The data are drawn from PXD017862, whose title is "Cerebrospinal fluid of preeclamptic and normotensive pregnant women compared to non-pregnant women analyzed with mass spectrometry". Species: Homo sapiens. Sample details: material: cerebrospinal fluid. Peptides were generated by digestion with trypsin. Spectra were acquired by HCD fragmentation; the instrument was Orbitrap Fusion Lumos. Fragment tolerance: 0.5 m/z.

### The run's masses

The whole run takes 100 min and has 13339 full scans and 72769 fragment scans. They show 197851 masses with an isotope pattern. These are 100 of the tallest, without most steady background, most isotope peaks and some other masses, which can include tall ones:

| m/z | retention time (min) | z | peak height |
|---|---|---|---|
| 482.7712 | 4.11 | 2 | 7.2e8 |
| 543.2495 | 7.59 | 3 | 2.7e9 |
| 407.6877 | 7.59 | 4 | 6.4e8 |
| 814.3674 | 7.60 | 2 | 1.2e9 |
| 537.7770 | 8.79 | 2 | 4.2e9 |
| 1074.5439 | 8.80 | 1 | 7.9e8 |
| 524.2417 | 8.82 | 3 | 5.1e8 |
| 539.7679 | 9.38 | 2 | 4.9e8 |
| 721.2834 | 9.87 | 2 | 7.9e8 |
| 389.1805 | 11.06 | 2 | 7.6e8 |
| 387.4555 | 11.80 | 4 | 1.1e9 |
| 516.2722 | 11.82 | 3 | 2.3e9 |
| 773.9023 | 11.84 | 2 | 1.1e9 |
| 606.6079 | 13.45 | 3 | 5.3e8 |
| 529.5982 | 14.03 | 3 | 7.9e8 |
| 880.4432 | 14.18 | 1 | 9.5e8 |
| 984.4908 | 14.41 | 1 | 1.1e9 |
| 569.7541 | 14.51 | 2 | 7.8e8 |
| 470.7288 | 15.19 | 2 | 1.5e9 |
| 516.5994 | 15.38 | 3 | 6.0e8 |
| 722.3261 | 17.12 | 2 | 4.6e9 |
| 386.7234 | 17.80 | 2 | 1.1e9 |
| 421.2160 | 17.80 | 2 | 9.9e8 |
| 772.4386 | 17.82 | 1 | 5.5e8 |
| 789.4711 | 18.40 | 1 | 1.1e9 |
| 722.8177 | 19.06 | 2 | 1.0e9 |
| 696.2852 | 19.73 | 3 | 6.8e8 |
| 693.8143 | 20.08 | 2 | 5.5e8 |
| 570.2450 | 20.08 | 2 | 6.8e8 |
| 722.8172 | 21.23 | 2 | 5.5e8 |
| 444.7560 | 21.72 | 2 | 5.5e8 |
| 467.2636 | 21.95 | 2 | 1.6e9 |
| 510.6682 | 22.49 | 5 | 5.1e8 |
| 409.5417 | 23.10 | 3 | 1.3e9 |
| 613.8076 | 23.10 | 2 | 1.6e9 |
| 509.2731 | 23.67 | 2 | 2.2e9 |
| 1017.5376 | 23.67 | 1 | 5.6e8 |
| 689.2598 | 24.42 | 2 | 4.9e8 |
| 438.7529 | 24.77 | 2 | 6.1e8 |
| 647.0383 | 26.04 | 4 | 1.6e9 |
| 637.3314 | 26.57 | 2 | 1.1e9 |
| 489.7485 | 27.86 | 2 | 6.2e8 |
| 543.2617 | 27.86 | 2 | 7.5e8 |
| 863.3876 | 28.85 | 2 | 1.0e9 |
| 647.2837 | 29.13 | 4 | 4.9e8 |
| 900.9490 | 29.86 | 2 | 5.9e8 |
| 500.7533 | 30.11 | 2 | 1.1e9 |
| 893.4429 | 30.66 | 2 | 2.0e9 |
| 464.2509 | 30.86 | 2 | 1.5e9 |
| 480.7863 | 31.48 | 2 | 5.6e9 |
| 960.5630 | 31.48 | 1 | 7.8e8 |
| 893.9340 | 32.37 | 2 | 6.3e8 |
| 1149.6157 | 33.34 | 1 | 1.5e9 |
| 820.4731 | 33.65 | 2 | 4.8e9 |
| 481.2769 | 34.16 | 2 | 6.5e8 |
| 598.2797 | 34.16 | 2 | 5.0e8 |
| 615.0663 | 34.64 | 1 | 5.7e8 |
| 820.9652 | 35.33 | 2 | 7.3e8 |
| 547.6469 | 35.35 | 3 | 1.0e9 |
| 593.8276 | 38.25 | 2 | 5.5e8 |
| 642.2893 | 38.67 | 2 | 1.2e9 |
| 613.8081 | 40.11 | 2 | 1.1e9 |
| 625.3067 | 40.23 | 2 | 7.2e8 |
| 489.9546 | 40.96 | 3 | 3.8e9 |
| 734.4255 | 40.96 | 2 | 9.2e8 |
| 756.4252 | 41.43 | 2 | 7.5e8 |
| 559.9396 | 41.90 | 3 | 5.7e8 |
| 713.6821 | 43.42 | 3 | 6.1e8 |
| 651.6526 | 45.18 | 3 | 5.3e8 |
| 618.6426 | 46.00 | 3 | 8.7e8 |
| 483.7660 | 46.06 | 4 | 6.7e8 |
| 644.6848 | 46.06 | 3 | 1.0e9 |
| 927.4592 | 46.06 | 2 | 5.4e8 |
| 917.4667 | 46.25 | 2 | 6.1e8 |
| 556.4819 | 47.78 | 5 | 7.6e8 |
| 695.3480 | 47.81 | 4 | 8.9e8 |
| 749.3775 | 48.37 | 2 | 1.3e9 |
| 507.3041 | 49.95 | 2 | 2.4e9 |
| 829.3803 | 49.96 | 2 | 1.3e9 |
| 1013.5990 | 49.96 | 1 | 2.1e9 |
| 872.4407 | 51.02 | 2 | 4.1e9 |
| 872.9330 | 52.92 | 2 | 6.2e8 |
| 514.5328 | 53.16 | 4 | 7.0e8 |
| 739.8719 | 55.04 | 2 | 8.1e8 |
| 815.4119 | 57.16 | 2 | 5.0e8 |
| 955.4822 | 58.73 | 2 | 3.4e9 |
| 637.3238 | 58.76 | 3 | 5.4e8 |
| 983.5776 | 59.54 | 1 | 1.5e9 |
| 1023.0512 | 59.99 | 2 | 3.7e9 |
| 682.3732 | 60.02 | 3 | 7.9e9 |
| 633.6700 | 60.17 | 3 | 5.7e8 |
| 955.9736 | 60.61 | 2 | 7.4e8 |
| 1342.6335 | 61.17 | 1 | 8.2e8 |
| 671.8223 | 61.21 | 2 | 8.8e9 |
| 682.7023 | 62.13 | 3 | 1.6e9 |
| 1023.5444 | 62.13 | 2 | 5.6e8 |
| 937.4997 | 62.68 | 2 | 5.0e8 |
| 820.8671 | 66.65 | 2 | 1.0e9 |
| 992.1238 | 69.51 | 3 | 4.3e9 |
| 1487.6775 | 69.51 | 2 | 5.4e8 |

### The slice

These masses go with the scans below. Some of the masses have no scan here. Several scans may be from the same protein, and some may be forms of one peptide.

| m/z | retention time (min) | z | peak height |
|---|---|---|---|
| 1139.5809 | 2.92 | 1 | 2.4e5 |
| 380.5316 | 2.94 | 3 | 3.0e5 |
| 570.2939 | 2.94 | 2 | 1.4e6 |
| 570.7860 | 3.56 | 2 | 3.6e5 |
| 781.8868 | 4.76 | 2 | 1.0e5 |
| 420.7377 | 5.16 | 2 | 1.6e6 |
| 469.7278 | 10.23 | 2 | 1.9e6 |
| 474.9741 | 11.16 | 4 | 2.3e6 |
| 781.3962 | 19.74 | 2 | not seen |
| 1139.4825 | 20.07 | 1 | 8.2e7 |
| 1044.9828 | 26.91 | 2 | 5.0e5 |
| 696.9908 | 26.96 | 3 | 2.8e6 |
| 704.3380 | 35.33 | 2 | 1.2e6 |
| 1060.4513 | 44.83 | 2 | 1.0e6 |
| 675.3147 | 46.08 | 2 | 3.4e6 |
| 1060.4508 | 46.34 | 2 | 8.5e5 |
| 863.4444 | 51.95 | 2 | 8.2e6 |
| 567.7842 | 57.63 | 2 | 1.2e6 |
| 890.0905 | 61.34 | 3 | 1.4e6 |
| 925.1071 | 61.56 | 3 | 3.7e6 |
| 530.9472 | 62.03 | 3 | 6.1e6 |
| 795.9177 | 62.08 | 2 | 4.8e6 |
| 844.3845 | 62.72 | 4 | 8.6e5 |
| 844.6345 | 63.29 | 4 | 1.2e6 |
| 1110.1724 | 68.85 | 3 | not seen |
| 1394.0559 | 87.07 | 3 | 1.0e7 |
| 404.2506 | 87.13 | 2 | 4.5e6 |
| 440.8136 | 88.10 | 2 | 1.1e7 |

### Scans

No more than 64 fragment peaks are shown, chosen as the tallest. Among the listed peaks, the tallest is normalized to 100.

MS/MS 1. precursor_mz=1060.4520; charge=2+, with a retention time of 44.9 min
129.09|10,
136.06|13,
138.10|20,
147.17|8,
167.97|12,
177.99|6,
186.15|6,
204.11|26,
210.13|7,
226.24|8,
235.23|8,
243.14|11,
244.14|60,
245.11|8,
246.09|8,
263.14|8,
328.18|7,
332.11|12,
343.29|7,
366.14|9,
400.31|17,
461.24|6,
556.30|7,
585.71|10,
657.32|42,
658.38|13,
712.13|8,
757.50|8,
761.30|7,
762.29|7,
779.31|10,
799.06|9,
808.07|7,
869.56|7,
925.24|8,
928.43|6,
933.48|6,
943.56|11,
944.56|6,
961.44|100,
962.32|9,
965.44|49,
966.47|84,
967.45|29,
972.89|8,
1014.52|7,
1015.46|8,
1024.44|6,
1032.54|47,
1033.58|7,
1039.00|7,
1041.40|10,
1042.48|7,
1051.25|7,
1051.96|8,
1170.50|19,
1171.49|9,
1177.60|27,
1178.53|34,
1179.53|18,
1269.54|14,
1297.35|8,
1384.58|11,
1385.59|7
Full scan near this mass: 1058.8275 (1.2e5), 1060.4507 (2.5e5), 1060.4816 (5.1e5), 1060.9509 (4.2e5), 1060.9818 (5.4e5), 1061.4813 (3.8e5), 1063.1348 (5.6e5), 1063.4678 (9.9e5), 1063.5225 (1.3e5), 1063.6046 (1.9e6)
Explained peaks: 147.17 -> y1 +K, 204.11 -> y2 +G, 400.31 -> y4 +PV, 657.32 -> y6 +PC[+57.0215], 869.56 -> y8 +PN[+0.9840], 966.47 -> y9 +P, 1178.53 -> y11 +PD, 263.14 -> b2 +DF, 779.31 -> b7, 129.09 -> y1-H2O, 186.15 -> y2-H2O, 332.11 -> b3-H2O, 461.24 -> b4-H2O, 761.30 -> b7-H2O, 762.29 -> b7-NH3, 925.24 -> b8-NH3, 235.23 -> a2, 136.06 -> imm(Y), 658.38 -> y6 isotope, 967.45 -> y9 isotope, 1179.53 -> y11 isotope
Peptide call: DFSEDQGYPDPPN[+0.9840]PC[+57.0215]PVGK - highly likely, 90%
Source protein: Neuroendocrine protein 7B2 (SCG5, P05408)

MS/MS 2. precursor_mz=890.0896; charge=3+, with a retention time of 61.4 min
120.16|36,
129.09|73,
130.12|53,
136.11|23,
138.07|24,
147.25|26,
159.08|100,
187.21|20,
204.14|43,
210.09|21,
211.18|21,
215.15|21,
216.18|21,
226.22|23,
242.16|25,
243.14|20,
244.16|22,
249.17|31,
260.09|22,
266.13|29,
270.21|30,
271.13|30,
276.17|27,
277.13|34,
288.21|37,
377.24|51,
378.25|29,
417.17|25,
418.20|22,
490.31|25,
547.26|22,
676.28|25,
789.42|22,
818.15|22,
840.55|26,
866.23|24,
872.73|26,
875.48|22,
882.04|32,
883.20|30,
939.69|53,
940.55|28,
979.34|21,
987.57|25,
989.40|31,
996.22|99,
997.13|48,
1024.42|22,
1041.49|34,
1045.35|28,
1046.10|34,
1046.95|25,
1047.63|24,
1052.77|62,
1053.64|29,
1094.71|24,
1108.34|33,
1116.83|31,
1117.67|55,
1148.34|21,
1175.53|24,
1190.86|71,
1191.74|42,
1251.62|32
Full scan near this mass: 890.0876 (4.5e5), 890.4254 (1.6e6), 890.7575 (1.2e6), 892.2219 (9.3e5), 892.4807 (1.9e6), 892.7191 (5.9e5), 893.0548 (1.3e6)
Explained peaks: 147.25 -> y1 +K, 276.17 -> y2 +E, 377.24 -> y3 +T, 490.31 -> y4 +I, 676.28 -> y5 +W, 1047.63 -> y8 +QNE, 1175.53 -> y9 +K, 882.04 -> y14²⁺, 939.69 -> y15²⁺ +D, 996.22 -> y16²⁺ +L, 1052.77 -> y17²⁺ +I, 1116.83 -> y18²⁺ +E, 1190.86 -> y19²⁺ +F, 288.21 -> b2 +WT, 129.09 -> y1-H2O, 270.21 -> b2-H2O, 417.17 -> b3-H2O, 260.09 -> a2, 120.16 -> imm(F), 159.08 -> imm(W)
Peptide call: WTFEILDETNENKQNEWITEK with an M+1 precursor - less likely, 35%; or WTFEILDETNEN[+0.9840]KQNEWITEK - less likely, 25%; or WTFEILDETN[+0.9840]ENKQNEWITEK - less likely, 20%; or anything else - less likely, 20%
Source protein: Mast/stem cell growth factor receptor Kit (KIT, P10721)

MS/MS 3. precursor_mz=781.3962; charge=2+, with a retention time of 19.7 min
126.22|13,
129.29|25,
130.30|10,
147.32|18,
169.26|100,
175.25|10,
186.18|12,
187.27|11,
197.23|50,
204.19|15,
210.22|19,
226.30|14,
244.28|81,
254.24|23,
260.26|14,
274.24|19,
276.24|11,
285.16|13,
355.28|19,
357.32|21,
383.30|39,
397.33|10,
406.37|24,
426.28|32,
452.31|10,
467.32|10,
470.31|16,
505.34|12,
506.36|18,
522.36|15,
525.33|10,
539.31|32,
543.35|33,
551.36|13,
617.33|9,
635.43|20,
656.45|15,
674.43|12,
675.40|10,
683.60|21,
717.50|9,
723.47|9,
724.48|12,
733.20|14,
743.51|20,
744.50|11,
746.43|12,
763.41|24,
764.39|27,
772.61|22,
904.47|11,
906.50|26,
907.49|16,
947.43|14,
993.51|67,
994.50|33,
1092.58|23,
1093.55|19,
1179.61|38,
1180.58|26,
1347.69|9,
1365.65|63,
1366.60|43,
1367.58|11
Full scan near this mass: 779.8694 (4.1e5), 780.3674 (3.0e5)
Explained peaks: 147.32 -> y1 +K, 406.37 -> y4 +STA, 543.35 -> y5 +H, 656.45 -> y6 +I, 743.51 -> y7 +S, 993.51 -> y9 +SY, 1092.58 -> y10 +V, 1179.61 -> y11 +S, 1365.65 -> y13 +GE, 683.60 -> y13²⁺, 733.20 -> y14²⁺ +V, 197.23 -> b2 +PV, 254.24 -> b3 +G, 383.30 -> b4 +E, 470.31 -> b5 +S, 525.33 -> y5-H2O, 1347.69 -> y13-H2O, 452.31 -> b5-H2O, 551.36 -> b6-H2O, 169.26 -> a2, 226.30 -> a3, 355.28 -> a4, 906.50 -> y8 or b9, 772.61 -> precursor-H2O²⁺, 744.50 -> y7 isotope, 994.50 -> y9 isotope, 1093.55 -> y10 isotope, 1180.58 -> y11 isotope, 1366.60 -> y13 isotope
Peptide call: PVGESVSYSIHSTAK - almost certain, 99%
Source protein: Tyrosine-protein phosphatase non-receptor type substrate 1 (SIRPA, P78324)

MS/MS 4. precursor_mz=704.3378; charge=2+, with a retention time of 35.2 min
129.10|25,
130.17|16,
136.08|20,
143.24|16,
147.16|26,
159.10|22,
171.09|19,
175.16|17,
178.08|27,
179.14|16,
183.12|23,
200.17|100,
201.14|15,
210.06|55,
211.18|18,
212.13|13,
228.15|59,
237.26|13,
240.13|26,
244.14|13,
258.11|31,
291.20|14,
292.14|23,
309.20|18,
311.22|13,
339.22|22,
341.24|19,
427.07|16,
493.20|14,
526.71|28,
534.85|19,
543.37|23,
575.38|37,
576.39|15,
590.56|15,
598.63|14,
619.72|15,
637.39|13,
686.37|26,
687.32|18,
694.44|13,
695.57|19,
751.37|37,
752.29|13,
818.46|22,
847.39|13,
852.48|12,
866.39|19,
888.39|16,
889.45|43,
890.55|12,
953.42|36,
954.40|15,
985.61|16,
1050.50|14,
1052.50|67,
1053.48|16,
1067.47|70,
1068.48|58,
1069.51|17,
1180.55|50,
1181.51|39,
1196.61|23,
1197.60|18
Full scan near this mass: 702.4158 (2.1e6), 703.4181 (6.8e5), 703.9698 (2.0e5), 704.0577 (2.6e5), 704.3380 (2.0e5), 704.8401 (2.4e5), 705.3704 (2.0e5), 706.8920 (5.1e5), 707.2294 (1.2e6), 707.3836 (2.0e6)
Explained peaks: 175.16 -> y1 +R, 637.39 -> y5, 694.44 -> y6 +G, 751.37 -> y7 +G, 866.39 -> y8 +D, 953.42 -> y9 +S, 1067.47 -> y10 +N, 1180.55 -> y11 +I, 228.15 -> b2 +NI, 341.24 -> b3 +I, 210.06 -> b2-H2O, 200.17 -> a2, 686.37 -> a7, 695.57 -> precursor-H2O²⁺, 136.08 -> imm(Y), 752.29 -> y7 isotope, 954.40 -> y9 isotope, 1068.48 -> y10 isotope, 1181.51 -> y11 isotope
Peptide call: NIINSDGGPYVCR - almost certain, 99%
Source protein: Neural cell adhesion molecule 2 (NCAM2, O15394)

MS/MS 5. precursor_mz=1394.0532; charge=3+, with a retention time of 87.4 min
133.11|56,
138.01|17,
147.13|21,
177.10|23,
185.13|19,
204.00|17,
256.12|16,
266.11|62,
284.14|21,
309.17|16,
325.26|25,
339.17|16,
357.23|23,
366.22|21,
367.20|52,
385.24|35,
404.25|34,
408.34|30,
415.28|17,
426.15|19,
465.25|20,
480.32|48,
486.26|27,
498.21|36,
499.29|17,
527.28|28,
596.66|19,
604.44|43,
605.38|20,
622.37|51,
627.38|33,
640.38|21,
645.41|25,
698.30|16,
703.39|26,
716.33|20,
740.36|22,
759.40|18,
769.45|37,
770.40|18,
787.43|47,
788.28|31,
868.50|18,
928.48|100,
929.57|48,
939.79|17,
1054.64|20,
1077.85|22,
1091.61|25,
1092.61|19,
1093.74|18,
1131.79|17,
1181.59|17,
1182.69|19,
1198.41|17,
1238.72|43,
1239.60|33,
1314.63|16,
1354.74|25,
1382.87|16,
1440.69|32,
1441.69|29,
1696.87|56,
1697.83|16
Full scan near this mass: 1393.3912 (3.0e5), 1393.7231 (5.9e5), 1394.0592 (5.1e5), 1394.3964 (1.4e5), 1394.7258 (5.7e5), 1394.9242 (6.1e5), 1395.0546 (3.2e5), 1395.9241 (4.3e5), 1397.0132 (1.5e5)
Explained peaks: 147.13 -> y1 +K, 404.25 -> y3 +AW, 604.44 -> y5 +TV, 703.39 -> y6 +V, 928.48 -> y9 +PGA, 465.25 -> y9²⁺, 1091.61 -> y10 +Y, 1238.72 -> y11 +F, 1440.69 -> y13 +SD, 1696.87 -> y31²⁺, 1131.79 -> y31³⁺, 426.15 -> b5, 527.28 -> b6 +T, 640.38 -> b7 +L, 787.43 -> b8 +F, 486.26 -> y4-NH3, 309.17 -> b4-H2O, 622.37 -> b7-H2O, 769.45 -> b8-H2O, 759.40 -> a8, 605.38 -> y5 isotope, 770.40 -> b8-H2O isotope, 788.28 -> b8 isotope, 929.57 -> y9 isotope, 1092.61 -> y10 isotope, 1239.60 -> y11 isotope, 1441.69 -> y13 isotope
Peptide call: AAPSVTLFPPSSEELQAN[+0.9840]KATLVC[+57.0215]LISDFYPGAVTVAWK with an M+1 precursor - more likely than not, 70%; or AAPSVTLFPPSSEELQ[+0.9840]ANKATLVC[+57.0215]LISDFYPGAVTVAWK with an M+1 precursor - less likely, 20%
Source protein: Immunoglobulin lambda constant 2 (IGLC2, P0DOY2) (or a close relative)

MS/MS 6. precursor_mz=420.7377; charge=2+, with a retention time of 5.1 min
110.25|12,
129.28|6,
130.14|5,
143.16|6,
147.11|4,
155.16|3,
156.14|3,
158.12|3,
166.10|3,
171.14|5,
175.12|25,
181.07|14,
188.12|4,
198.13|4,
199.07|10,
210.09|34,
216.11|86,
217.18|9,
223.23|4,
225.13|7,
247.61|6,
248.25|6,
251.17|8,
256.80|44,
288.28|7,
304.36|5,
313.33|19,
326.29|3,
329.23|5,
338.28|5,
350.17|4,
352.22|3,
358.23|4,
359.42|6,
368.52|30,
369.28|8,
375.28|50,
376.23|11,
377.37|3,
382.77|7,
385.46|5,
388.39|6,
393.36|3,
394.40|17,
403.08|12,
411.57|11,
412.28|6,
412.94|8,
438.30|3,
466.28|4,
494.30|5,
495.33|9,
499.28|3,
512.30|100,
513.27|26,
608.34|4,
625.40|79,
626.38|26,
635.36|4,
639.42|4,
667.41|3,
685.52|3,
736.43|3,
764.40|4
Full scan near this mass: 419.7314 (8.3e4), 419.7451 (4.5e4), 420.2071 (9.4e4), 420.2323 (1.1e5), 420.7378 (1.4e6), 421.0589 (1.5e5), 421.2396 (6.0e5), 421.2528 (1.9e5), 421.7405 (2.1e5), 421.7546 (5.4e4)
Explained peaks: 175.12 -> y1 +R, 288.28 -> y2 +I, 375.28 -> y3 +S, 512.30 -> y4 +H, 256.80 -> y4²⁺, 625.40 -> y5 +I, 313.33 -> y5²⁺, 216.11 -> b2 +SQ, 329.23 -> b3 +I, 466.28 -> b4 +H, 158.12 -> y1-NH3, 358.23 -> y3-NH3, 494.30 -> y4-H2O, 495.33 -> y4-NH3, 608.34 -> y5-NH3, 736.43 -> y6-NH3, 198.13 -> b2-H2O, 199.07 -> b2-NH3, 188.12 -> a2, 438.30 -> a4, 411.57 -> precursor-H2O²⁺, 110.25 -> imm(H), 376.23 -> y3 isotope, 513.27 -> y4 isotope, 626.38 -> y5 isotope
Peptide call: SQIHSIR - about even, 50%; or SQLHSLR - about even, 50%
Mass alone cannot separate the I and L versions.
Source protein: Platelet-derived growth factor subunit A (PDGFA, P04085) (or a close relative)

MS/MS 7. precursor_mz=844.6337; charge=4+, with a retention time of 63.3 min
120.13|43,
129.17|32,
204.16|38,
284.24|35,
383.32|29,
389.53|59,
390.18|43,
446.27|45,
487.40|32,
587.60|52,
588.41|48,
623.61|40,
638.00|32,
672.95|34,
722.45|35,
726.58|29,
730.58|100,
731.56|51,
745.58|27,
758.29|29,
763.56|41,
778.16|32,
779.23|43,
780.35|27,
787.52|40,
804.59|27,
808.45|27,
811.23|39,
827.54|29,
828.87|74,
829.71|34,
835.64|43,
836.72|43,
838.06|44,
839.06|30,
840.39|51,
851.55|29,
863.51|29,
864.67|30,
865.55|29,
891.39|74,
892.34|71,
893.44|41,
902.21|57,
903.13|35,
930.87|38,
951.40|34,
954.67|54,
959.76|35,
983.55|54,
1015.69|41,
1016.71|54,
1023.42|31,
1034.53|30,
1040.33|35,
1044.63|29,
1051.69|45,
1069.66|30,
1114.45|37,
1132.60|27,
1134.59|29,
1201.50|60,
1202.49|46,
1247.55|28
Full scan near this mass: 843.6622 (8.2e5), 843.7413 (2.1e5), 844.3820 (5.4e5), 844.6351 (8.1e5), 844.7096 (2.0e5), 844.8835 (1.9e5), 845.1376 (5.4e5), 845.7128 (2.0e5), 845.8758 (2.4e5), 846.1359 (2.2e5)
Explained peaks: 204.16 -> y2 +GK, 1132.60 -> y9, 851.55 -> y14²⁺, 902.21 -> y15²⁺ +T, 1051.69 -> y18²⁺ +ADL, 778.16 -> b6, 891.39 -> b7 +L, 446.27 -> b7²⁺, 672.95 -> b12²⁺, 1015.69 -> b18²⁺, 129.17 -> y1-H2O, 120.13 -> imm(F)
Peptide call: DHNC[+57.0215]HNLPEGVADLTQIDVNVQ[+0.9840]DHFWDGK with an M+1 precursor - about even, 40%; or DHNC[+57.0215]HN[+0.9840]LPEGVADLTQIDVNVQ[+0.9840]DHFWDGK - less likely, 10%; or DHNC[+57.0215]HN[+0.9840]LPEGVADLTQIDVNVQDHFWDGK with an M+1 precursor - less likely, 10%; or DHN[+0.9840]C[+57.0215]HNLPEGVADLTQIDVNVQ[+0.9840]DHFWDGK - less likely, 5%; or anything else - less likely, 35%
Source protein: Scrapie-responsive protein 1 (SCRG1, O75711), if the peptide is right

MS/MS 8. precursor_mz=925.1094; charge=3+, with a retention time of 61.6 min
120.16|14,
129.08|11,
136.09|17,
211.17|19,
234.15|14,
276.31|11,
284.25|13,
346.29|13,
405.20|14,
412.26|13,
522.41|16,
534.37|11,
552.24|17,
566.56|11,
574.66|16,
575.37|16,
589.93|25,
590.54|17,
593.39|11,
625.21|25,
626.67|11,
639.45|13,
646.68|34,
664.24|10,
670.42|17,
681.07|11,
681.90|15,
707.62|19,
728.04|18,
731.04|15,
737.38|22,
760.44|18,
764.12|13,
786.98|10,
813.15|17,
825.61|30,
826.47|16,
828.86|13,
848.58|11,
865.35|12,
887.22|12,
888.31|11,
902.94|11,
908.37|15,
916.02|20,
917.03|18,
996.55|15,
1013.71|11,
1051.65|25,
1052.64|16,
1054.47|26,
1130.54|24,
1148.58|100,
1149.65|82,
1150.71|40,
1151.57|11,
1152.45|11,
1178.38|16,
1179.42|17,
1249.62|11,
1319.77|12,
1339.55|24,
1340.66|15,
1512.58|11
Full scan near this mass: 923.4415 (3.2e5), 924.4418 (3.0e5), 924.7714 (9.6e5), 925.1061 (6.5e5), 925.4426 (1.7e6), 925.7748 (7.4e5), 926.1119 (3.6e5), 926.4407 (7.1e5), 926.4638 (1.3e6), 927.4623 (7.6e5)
Explained peaks: no assignments
Peptide call: no peptide assigned

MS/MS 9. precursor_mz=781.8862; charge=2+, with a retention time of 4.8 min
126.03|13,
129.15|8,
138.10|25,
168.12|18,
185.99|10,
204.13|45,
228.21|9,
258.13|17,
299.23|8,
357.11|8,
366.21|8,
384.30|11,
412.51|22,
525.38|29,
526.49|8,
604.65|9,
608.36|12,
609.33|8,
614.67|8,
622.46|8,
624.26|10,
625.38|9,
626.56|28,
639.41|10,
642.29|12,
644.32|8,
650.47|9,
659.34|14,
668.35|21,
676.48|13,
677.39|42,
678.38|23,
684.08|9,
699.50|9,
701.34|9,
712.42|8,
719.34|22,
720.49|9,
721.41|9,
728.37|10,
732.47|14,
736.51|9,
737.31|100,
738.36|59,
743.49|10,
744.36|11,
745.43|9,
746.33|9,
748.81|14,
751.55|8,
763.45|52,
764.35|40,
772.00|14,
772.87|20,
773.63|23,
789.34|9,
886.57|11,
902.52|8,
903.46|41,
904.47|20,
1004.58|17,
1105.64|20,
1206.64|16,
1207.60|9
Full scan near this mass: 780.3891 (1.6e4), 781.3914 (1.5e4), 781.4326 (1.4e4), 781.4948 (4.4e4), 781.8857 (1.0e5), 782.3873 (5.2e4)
Explained peaks: 719.34 -> y6, 903.46 -> y8 +PS, 1004.58 -> y9 +T, 1105.64 -> y10 +T, 1206.64 -> y11 +T, 668.35 -> y12²⁺ +E, 228.21 -> b3 +AGV, 701.34 -> y6-H2O, 642.29 -> b7-H2O, 772.87 -> precursor-H2O²⁺, 720.49 -> y6 isotope, 904.47 -> y8 isotope, 1207.60 -> y11 isotope
Peptide call: AGVETTTPSKQ[+0.9840]SNNK - about even, 50%; or AGVETTTPSKQSNN[+0.9840]K - about even, 40%
The doubt is over which residue is modified.
Source protein: Immunoglobulin lambda constant 2 (IGLC2, P0DOY2) (or a close relative)

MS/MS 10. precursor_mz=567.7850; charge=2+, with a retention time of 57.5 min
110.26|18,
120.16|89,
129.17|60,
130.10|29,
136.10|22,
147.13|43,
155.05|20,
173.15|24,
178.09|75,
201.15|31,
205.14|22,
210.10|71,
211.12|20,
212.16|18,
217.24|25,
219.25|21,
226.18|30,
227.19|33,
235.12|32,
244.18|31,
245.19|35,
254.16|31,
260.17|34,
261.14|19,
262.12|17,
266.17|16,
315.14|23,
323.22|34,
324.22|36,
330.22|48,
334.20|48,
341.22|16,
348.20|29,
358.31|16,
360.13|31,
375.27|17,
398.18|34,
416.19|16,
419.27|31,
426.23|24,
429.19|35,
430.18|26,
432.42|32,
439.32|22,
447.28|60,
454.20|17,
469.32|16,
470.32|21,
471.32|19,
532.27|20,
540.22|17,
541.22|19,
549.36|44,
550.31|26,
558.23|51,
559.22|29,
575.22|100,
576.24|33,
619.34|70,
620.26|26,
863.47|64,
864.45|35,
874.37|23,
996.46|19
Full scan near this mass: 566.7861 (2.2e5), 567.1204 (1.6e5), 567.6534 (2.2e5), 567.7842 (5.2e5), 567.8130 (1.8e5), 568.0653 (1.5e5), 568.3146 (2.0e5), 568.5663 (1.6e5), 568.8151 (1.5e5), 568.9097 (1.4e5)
Explained peaks: 147.13 -> y1 +Q, 375.27 -> y3 +NN, 575.22 -> y5 +PC, 201.15 -> b2 +IS, 348.20 -> b3 +F, 447.28 -> b4 +V, 874.37 -> b8, 129.17 -> y1-H2O, 330.22 -> b3-H2O, 429.19 -> b4-H2O, 173.15 -> a2, 120.16 -> imm(F), 576.24 -> y5 isotope
Peptide call: ISFVIPCNNQ - almost certain, 99%
Source protein: Scrapie-responsive protein 1 (SCRG1, O75711)

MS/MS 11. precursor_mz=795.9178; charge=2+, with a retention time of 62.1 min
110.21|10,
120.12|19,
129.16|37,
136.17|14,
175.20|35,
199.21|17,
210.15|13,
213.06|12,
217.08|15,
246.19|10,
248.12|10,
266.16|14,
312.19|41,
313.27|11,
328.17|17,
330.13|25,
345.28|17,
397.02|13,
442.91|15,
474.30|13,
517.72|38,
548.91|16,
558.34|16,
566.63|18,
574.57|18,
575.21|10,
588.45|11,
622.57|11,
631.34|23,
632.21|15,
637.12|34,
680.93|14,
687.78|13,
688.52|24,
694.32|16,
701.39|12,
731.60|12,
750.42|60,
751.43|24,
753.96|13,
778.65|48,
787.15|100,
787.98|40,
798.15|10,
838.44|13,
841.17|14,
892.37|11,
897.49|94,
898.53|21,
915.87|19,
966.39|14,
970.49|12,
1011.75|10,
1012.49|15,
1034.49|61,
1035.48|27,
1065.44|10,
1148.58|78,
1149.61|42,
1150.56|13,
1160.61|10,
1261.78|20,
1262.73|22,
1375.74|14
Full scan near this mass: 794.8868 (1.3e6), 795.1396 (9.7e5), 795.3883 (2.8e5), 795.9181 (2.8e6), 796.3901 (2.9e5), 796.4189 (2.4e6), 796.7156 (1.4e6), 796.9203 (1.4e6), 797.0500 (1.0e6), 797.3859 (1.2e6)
Explained peaks: 175.20 -> y1 +R, 246.19 -> y2 +A, 345.28 -> y3 +V, 474.30 -> y4 +E, 750.42 -> y6 +LY, 897.49 -> y7 +F, 1034.49 -> y8 +H, 517.72 -> y8²⁺, 1148.58 -> y9 +N, 1261.78 -> y10 +L, 631.34 -> y10²⁺, 687.78 -> y11²⁺ +L, 731.60 -> y12²⁺ +S, 217.08 -> b2 +ES, 330.13 -> b3 +L, 694.32 -> b6 +LNH, 328.17 -> y3-NH3, 312.19 -> b3-H2O, 787.15 -> precursor-H2O²⁺, 110.21 -> imm(H), 120.12 -> imm(F), 136.17 -> imm(Y), 751.43 -> y6 isotope, 898.53 -> y7 isotope, 1035.48 -> y8 isotope, 1149.61 -> y9 isotope
Peptide call: ESLLNHFLYEVAR - almost certain, 99%
Source protein: Afamin (AFM, P43652)

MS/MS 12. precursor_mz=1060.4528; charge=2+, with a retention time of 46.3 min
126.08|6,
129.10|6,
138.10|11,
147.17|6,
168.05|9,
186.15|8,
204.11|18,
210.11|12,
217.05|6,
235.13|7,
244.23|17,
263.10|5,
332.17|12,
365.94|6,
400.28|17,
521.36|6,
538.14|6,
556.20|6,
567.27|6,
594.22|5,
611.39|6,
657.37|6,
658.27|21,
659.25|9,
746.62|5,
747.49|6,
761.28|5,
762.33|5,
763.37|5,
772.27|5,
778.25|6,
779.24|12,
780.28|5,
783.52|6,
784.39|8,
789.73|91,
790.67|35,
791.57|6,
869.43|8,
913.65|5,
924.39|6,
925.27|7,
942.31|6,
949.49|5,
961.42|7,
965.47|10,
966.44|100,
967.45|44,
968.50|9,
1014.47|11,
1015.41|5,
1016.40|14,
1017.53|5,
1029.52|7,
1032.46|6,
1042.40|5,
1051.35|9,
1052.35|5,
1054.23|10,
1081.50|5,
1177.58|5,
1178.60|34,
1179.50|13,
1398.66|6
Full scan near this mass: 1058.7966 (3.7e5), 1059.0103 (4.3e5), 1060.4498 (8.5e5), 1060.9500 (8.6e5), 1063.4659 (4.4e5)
The same precursor as scan 1. The peaks in common include that scan's b7, y1, y2, y4, y6, y8, y9 and y11.
Explained peaks: 147.17 -> y1 +K, 204.11 -> y2 +G, 400.28 -> y4 +PV, 657.37 -> y6 +PC[+57.0215], 772.27 -> y7 +N[+0.9840], 869.43 -> y8 +P, 966.44 -> y9 +P, 1081.50 -> y10 +D, 1178.60 -> y11 +P, 1398.66 -> y13 +GY, 263.10 -> b2 +DF, 594.22 -> b5 +SED, 779.24 -> b7 +QG, 942.31 -> b8 +Y, 129.10 -> y1-H2O, 186.15 -> y2-H2O, 949.49 -> y9-NH3, 332.17 -> b3-H2O, 761.28 -> b7-H2O, 762.33 -> b7-NH3, 924.39 -> b8-H2O, 925.27 -> b8-NH3, 235.13 -> a2, 1051.35 -> precursor-H2O²⁺, 780.28 -> b7 isotope, 967.45 -> y9 isotope, 1179.50 -> y11 isotope
Peptide call: DFSEDQGYPDPPN[+0.9840]PC[+57.0215]PVGK - highly likely, 85%; or anything else - less likely, 15%
Source protein: Neuroendocrine protein 7B2 (SCG5, P05408)

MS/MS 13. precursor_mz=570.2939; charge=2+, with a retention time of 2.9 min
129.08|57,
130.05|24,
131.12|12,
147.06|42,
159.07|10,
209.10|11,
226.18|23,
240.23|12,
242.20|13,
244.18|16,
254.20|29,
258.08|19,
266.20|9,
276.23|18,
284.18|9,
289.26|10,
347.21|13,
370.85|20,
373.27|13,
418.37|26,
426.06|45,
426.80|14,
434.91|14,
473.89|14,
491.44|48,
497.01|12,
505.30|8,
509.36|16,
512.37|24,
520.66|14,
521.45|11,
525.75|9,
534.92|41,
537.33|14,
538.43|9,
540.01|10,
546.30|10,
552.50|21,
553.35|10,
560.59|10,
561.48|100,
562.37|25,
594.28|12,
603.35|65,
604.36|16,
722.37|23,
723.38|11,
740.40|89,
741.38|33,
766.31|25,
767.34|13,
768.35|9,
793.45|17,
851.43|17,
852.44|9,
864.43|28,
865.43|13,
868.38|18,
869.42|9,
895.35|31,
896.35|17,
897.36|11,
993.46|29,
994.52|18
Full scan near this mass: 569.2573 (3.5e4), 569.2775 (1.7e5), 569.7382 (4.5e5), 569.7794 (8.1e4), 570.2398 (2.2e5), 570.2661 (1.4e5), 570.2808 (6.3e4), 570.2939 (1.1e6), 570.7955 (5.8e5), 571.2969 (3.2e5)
Explained peaks: 147.06 -> y1 +K, 276.23 -> y2 +E, 347.21 -> y3 +A, 418.37 -> y4 +A, 546.30 -> y5 +Q, 603.35 -> y6 +G, 740.40 -> y7 +H, 370.85 -> y7²⁺, 868.38 -> y8 +Q, 434.91 -> y8²⁺, 491.44 -> y9²⁺ +L, 534.92 -> y10²⁺ +S, 159.07 -> b2 +AS, 537.33 -> b5 +LQH, 594.28 -> b6 +G, 722.37 -> b7 +Q, 793.45 -> b8 +A, 864.43 -> b9 +A, 993.46 -> b10 +E, 129.08 -> y1-H2O, 851.43 -> y8-NH3, 254.20 -> b3-H2O, 244.18 -> a3, 561.48 -> precursor-H2O²⁺, 604.36 -> y6 isotope, 741.38 -> y7 isotope, 852.44 -> y8-NH3 isotope, 865.43 -> b9 isotope, 869.42 -> y8 isotope, 994.52 -> b10 isotope
Peptide call: ASLQHGQAAEK - almost certain, 99%
Source protein: Golgi-associated kinase 1B (GASK1B, Q6UWH4)

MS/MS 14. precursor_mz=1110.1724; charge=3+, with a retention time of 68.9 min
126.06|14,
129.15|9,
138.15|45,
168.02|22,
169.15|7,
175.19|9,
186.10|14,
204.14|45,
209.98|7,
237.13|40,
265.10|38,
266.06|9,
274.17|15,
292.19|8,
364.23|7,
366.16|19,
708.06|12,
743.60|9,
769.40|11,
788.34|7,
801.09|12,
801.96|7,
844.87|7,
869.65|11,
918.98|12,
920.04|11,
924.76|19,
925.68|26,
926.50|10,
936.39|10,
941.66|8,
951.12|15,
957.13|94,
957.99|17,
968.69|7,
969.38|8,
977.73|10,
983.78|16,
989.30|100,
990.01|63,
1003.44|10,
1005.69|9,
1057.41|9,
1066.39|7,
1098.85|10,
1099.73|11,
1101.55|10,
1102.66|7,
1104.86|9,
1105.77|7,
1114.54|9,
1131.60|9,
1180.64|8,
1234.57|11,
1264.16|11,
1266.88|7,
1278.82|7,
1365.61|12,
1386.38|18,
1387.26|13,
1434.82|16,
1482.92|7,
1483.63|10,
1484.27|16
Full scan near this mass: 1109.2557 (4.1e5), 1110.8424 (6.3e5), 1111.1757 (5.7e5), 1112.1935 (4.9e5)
Explained peaks: 175.19 -> y1 +R, 788.34 -> y6, 1003.44 -> y8 +SQ, 1131.60 -> y9 +Q, 1234.57 -> y10 +C, 1365.61 -> y11 +M, 844.87 -> y14²⁺ +HAD, 969.38 -> y16²⁺ +TF, 1098.85 -> y18²⁺ +LF, 1264.16 -> y21²⁺ +SQD, 1386.38 -> y23²⁺ +PF, 1434.82 -> y24²⁺ +P, 957.13 -> y24³⁺, 1483.63 -> y25²⁺ +P, 989.30 -> y25³⁺, 265.10 -> b2 +TY, 364.23 -> b3 +V, 1099.73 -> b19²⁺, 237.13 -> a2, 924.76 -> y23³⁺ or b16²⁺, 1114.54 -> b10-H2O or y9-NH3
Peptide call: TYVPPPFSQDLFTFHADMCQSQNEELQR - almost certain, 99%
Source protein: Afamin (AFM, P43652)

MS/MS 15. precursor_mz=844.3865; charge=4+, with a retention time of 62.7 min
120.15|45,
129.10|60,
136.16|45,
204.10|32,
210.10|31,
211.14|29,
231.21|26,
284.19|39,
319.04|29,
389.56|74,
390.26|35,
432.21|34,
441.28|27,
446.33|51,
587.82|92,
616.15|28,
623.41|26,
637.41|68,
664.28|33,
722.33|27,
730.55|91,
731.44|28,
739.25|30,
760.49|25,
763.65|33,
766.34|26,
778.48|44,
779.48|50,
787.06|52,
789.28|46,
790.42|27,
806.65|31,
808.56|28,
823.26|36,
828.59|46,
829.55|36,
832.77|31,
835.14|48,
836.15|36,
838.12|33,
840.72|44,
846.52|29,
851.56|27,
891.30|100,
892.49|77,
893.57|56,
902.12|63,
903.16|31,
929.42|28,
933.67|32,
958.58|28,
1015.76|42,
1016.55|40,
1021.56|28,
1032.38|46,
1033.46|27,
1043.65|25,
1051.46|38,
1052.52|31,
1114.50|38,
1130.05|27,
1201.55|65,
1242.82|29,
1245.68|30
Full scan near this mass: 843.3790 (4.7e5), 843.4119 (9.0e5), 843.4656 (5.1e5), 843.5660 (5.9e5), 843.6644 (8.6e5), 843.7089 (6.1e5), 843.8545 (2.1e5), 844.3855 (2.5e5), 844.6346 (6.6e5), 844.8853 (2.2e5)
Explained peaks: 204.10 -> y2 +GK, 319.04 -> y3 +D, 789.28 -> y6 +HFW, 1032.38 -> y8 +QD, 1245.68 -> y10 +NV, 623.41 -> y10²⁺, 851.56 -> y14²⁺, 1051.46 -> y18²⁺, 1242.82 -> y22²⁺, 664.28 -> b5, 389.56 -> b6²⁺ +N, 891.30 -> b7 +L, 446.33 -> b7²⁺, 587.82 -> b10²⁺ +PEG, 637.41 -> b11²⁺ +V, 129.10 -> y1-H2O, 730.55 -> b13²⁺ or y12²⁺, 787.06 -> b14²⁺ or y13²⁺, 902.12 -> y15²⁺ or b16²⁺, 958.58 -> y16²⁺ or b17²⁺, 1015.76 -> b18²⁺ or y17²⁺, 120.15 -> imm(F), 790.42 -> y6 isotope, 1033.46 -> y8 isotope
Peptide call: DHNC[+57.0215]HNLPEGVADLTQ[+0.9840]IDVNVQDHFWDGK - highly likely, 85%; or DHNC[+57.0215]HNLPEGVADLTQIDVNVQ[+0.9840]DHFWDGK - less likely, 5%
The doubt is over which residue is modified.
Source protein: Scrapie-responsive protein 1 (SCRG1, O75711)

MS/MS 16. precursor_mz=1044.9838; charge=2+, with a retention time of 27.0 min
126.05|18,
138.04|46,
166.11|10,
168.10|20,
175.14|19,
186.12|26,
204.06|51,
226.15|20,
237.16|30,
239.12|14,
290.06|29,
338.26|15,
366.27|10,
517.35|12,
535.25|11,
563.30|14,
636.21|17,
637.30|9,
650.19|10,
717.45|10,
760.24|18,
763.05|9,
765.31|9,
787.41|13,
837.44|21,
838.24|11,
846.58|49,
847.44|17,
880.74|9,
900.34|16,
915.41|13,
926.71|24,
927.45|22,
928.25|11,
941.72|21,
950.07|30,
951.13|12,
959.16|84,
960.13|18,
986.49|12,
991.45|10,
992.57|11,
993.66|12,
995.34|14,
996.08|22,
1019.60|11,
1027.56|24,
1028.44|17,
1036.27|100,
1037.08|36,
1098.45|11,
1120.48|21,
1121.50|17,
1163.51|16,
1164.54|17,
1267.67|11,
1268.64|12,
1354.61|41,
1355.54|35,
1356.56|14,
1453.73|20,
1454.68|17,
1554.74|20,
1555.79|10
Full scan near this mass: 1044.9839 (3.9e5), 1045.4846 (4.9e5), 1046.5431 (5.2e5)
Explained peaks: 175.14 -> y1 +R, 563.30 -> y5, 787.41 -> y7 +SH, 1019.60 -> y9 +CE, 1120.48 -> y10 +T, 1267.67 -> y11 +F, 1354.61 -> y12 +S, 1453.73 -> y13 +V, 1554.74 -> y14 +T, 846.58 -> y15²⁺ +H, 959.16 -> y17²⁺ +PQ, 535.25 -> b5, 636.21 -> b6 +T, 517.35 -> b5-H2O, 717.45 -> b7-H2O, 1036.27 -> precursor-H2O²⁺, 1121.50 -> y10 isotope, 1355.54 -> y12 isotope, 1454.68 -> y13 isotope, 1555.79 -> y14 isotope
Peptide call: ATPQHTVSFTCESHGFSPR - almost certain, 99%
Source protein: Tyrosine-protein phosphatase non-receptor type substrate 1 (SIRPA, P78324) (or a close relative)

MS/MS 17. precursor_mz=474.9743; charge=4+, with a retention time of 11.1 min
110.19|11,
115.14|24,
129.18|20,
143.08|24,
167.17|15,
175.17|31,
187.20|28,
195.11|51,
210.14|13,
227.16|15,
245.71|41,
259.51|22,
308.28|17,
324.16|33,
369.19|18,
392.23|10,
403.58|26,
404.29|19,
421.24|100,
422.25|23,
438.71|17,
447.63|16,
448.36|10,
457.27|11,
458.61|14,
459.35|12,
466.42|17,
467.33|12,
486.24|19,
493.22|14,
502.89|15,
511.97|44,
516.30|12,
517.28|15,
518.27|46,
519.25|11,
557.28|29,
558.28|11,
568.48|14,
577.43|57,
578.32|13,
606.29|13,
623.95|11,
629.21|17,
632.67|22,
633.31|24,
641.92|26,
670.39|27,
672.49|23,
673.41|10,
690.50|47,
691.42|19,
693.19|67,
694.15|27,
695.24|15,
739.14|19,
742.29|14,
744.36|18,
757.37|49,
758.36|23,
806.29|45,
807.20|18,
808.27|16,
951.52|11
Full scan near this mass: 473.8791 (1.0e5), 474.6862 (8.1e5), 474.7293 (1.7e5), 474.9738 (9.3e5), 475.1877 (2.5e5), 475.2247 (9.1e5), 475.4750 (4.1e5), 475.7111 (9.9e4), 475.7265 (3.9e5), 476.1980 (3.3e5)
Explained peaks: 175.17 -> y1 +R, 486.24 -> y4 +SSH, 557.28 -> y5 +A, 670.39 -> y6 +L, 757.37 -> y7 +S, 951.52 -> y9 +GH, 511.97 -> y10²⁺ +A, 577.43 -> y11²⁺ +M, 641.92 -> y12²⁺ +E, 690.50 -> y13²⁺ +P, 739.14 -> y14²⁺ +P, 195.11 -> b2 +GH, 324.16 -> b3 +Q[+0.9840], 421.24 -> b4 +P, 518.27 -> b5 +P, 308.28 -> b6²⁺ +P, 744.36 -> b7 +E, 167.17 -> a2, 493.22 -> b10-H2O²⁺ or y14³⁺, 568.48 -> y11-H2O²⁺ or y16³⁺, 110.19 -> imm(H), 422.25 -> b4 isotope, 519.25 -> b5 isotope, 558.28 -> y5 isotope, 758.36 -> y7 isotope
Peptide call: GHQ[+0.9840]PPPEMAGHSLASSHR - almost certain, 98%
Source protein: Calsyntenin-3 (CLSTN3, Q9BQT9)

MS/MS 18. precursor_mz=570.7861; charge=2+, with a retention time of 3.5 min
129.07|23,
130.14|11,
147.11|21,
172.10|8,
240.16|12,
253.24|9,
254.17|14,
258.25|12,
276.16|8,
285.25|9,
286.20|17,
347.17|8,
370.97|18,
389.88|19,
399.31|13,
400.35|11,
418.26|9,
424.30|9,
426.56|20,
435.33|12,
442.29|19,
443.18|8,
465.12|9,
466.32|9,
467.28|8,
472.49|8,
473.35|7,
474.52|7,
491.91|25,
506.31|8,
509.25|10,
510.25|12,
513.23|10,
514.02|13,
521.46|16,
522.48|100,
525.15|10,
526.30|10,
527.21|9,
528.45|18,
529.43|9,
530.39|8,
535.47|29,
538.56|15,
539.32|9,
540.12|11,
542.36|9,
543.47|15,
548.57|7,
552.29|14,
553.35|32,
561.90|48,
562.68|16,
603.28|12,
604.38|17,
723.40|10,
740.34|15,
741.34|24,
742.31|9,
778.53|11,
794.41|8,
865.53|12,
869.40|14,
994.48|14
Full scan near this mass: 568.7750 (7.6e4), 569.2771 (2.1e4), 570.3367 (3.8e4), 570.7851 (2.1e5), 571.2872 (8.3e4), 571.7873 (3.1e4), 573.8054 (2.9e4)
Compared with scan 13, this peptide measures about 0.98 Da heavier. Recurring here: that scan's y1, y2, y3, y4, y6, y7, y8²⁺ and y9²⁺.
Explained peaks: 147.11 -> y1 +K, 276.16 -> y2 +E, 347.17 -> y3 +A, 418.26 -> y4 +A, 603.28 -> y6 +GQ, 740.34 -> y7 +H, 869.40 -> y8 +Q[+0.9840], 435.33 -> y8²⁺, 491.91 -> y9²⁺ +L, 535.47 -> y10²⁺ +S, 723.40 -> b7, 794.41 -> b8 +A, 865.53 -> b9 +A, 994.48 -> b10 +E, 129.07 -> y1-H2O, 254.17 -> b3-H2O, 561.90 -> precursor-H2O²⁺
Peptide call: ASLQ[+0.9840]HGQAAEK - about even, 55%; or ASLQHGQ[+0.9840]AAEK - about even, 40%
The doubt is over which residue is modified.
Source protein: Golgi-associated kinase 1B (GASK1B, Q6UWH4)

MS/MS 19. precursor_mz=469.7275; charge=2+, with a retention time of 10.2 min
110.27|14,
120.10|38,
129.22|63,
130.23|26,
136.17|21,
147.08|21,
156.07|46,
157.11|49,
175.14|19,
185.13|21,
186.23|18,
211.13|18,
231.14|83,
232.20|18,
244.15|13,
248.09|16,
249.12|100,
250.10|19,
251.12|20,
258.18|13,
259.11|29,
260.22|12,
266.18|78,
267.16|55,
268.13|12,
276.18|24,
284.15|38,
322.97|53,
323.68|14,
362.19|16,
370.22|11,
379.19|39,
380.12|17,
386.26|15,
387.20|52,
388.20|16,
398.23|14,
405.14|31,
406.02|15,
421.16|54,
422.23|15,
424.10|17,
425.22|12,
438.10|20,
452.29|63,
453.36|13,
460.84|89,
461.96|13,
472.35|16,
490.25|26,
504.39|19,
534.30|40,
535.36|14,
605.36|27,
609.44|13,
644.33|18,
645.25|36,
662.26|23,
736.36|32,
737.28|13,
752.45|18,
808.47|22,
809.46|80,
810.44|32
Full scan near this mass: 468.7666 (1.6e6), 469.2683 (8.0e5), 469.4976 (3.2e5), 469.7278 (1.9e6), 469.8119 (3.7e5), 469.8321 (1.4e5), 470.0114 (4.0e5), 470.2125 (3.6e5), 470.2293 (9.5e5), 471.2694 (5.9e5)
Explained peaks: 156.07 -> y1 +H, 284.15 -> y2 +Q, 421.16 -> y3 +H, 534.30 -> y4 +L, 662.26 -> y5 +Q, 809.46 -> y6 +F, 405.14 -> b3 +EFQ, 266.18 -> y2-H2O, 259.11 -> b2-H2O, 387.20 -> b3-H2O, 249.12 -> a2, 460.84 -> precursor-H2O²⁺, 120.10 -> imm(F), 422.23 -> y3 isotope, 535.36 -> y4 isotope, 810.44 -> y6 isotope
Peptide call: EFQLHQH - almost certain, 99%
Source protein: Neuroendocrine protein 7B2 (SCG5, P05408)

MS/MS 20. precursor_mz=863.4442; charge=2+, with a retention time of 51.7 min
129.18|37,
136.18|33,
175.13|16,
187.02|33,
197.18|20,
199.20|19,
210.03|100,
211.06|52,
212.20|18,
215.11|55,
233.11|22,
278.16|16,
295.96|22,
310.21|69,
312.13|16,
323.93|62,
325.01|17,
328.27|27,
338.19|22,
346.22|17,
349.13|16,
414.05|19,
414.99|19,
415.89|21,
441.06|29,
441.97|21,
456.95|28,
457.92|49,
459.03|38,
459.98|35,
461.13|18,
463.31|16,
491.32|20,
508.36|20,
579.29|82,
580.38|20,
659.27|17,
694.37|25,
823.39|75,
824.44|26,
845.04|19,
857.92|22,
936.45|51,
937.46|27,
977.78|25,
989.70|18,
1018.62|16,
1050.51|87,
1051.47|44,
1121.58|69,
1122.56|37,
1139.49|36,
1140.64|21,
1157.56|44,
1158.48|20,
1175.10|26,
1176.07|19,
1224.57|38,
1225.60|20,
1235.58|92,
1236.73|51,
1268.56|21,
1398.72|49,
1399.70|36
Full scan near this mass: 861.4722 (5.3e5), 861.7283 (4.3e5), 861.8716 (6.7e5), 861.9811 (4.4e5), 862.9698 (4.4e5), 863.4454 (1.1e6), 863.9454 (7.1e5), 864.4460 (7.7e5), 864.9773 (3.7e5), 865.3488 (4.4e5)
Explained peaks: 175.13 -> y1 +R, 338.19 -> y2 +Y, 508.36 -> y4 +GI, 579.29 -> y5 +A, 694.37 -> y6 +D, 823.39 -> y7 +E, 936.45 -> y8 +I, 1050.51 -> y9 +N, 1121.58 -> y10 +A, 1235.58 -> y11 +N, 1398.72 -> y12 +Y, 215.11 -> b2 +LT, 328.27 -> b3 +I, 491.32 -> b4 +Y, 197.18 -> b2-H2O, 310.21 -> b3-H2O, 659.27 -> b6-NH3, 187.02 -> a2, 463.31 -> a4, 136.18 -> imm(Y), 580.38 -> y5 isotope, 824.44 -> y7 isotope, 937.46 -> y8 isotope, 1051.47 -> y9 isotope, 1122.56 -> y10 isotope, 1236.73 -> y11 isotope, 1399.70 -> y12 isotope
Peptide call: LTIYNANIEDAGIYR - almost certain, 99%
Source protein: Neural cell adhesion molecule 2 (NCAM2, O15394)

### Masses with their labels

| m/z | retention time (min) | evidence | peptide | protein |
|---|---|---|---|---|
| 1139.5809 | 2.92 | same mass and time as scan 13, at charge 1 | ASLQHGQAAEK | GASK1B |
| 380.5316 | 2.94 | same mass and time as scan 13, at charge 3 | ASLQHGQAAEK | GASK1B |
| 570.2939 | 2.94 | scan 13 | ASLQHGQAAEK | GASK1B |
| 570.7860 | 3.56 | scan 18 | ASLQ[+0.9840]HGQAAEK (site uncertain) | GASK1B |
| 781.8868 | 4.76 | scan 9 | AGVETTTPSKQ[+0.9840]SNNK (site uncertain) | IGLC2 (or a close relative) |
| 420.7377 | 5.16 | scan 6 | SQIHSIR (I or L uncertain) | PDGFA (or a close relative) |
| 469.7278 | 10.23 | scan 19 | EFQLHQH | SCG5 |
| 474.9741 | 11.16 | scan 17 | GHQ[+0.9840]PPPEMAGHSLASSHR | CLSTN3 |
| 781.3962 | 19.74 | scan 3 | PVGESVSYSIHSTAK | SIRPA |
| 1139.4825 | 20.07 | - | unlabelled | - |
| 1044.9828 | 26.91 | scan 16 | ATPQHTVSFTCESHGFSPR | SIRPA (or a close relative) |
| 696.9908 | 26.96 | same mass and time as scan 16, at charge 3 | ATPQHTVSFTCESHGFSPR | SIRPA (or a close relative) |
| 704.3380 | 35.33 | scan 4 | NIINSDGGPYVCR | NCAM2 |
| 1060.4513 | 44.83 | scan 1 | DFSEDQGYPDPPN[+0.9840]PC[+57.0215]PVGK | SCG5 |
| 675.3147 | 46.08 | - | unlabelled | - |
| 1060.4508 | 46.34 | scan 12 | DFSEDQGYPDPPN[+0.9840]PC[+57.0215]PVGK | SCG5 |
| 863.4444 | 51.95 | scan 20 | LTIYNANIEDAGIYR | NCAM2 |
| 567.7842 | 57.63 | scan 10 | ISFVIPCNNQ | SCRG1 |
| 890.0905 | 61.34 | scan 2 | WTFEILDETNENKQNEWITEK with an M+1 precursor (modification uncertain) | KIT |
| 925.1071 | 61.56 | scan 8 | unlabelled | - |
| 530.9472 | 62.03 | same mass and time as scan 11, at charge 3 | ESLLNHFLYEVAR | AFM |
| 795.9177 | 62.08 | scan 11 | ESLLNHFLYEVAR | AFM |
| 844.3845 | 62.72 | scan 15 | DHNC[+57.0215]HNLPEGVADLTQ[+0.9840]IDVNVQDHFWDGK (site uncertain) | SCRG1 |
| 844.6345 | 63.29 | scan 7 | DHNC[+57.0215]HNLPEGVADLTQIDVNVQ[+0.9840]DHFWDGK with an M+1 precursor (only a guess) | SCRG1, if the peptide is right |
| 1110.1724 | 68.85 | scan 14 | TYVPPPFSQDLFTFHADMCQSQNEELQR | AFM |
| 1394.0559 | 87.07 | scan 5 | AAPSVTLFPPSSEELQAN[+0.9840]KATLVC[+57.0215]LISDFYPGAVTVAWK with an M+1 precursor (uncertain) | IGLC2 (or a close relative) |
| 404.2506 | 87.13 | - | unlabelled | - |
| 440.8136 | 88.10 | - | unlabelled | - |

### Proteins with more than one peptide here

- Scans 1, 12 and 19: 2 peptides of Neuroendocrine protein 7B2 (SCG5, P05408). These scans cover residues 106-124 and 143-149 of its 212 residues.
- Scans 3 and 16: 2 peptides of Tyrosine-protein phosphatase non-receptor type substrate 1 (SIRPA, P78324). These scans cover residues 160-178 and 200-214 of its 504 residues. 1 of the peptides could also come from a close relative.
- Scans 4 and 20: 2 peptides of Neural cell adhesion molecule 2 (NCAM2, O15394). These scans cover residues 78-92 and 270-282 of its 837 residues.
- Scans 5 and 9: 2 peptides of Immunoglobulin lambda constant 2 (IGLC2, P0DOY2). These scans cover residues 5-43 and 51-65 of its 106 residues. Each could also come from a close relative.
- Scans 10 and 15: 2 peptides of Scrapie-responsive protein 1 (SCRG1, O75711). These scans cover residues 35-63 and 89-98 of its 98 residues. Scan 7 may belong here too.
- Scans 11 and 14: 2 peptides of Afamin (AFM, P43652). These scans cover residues 156-168 and 518-545 of its 599 residues.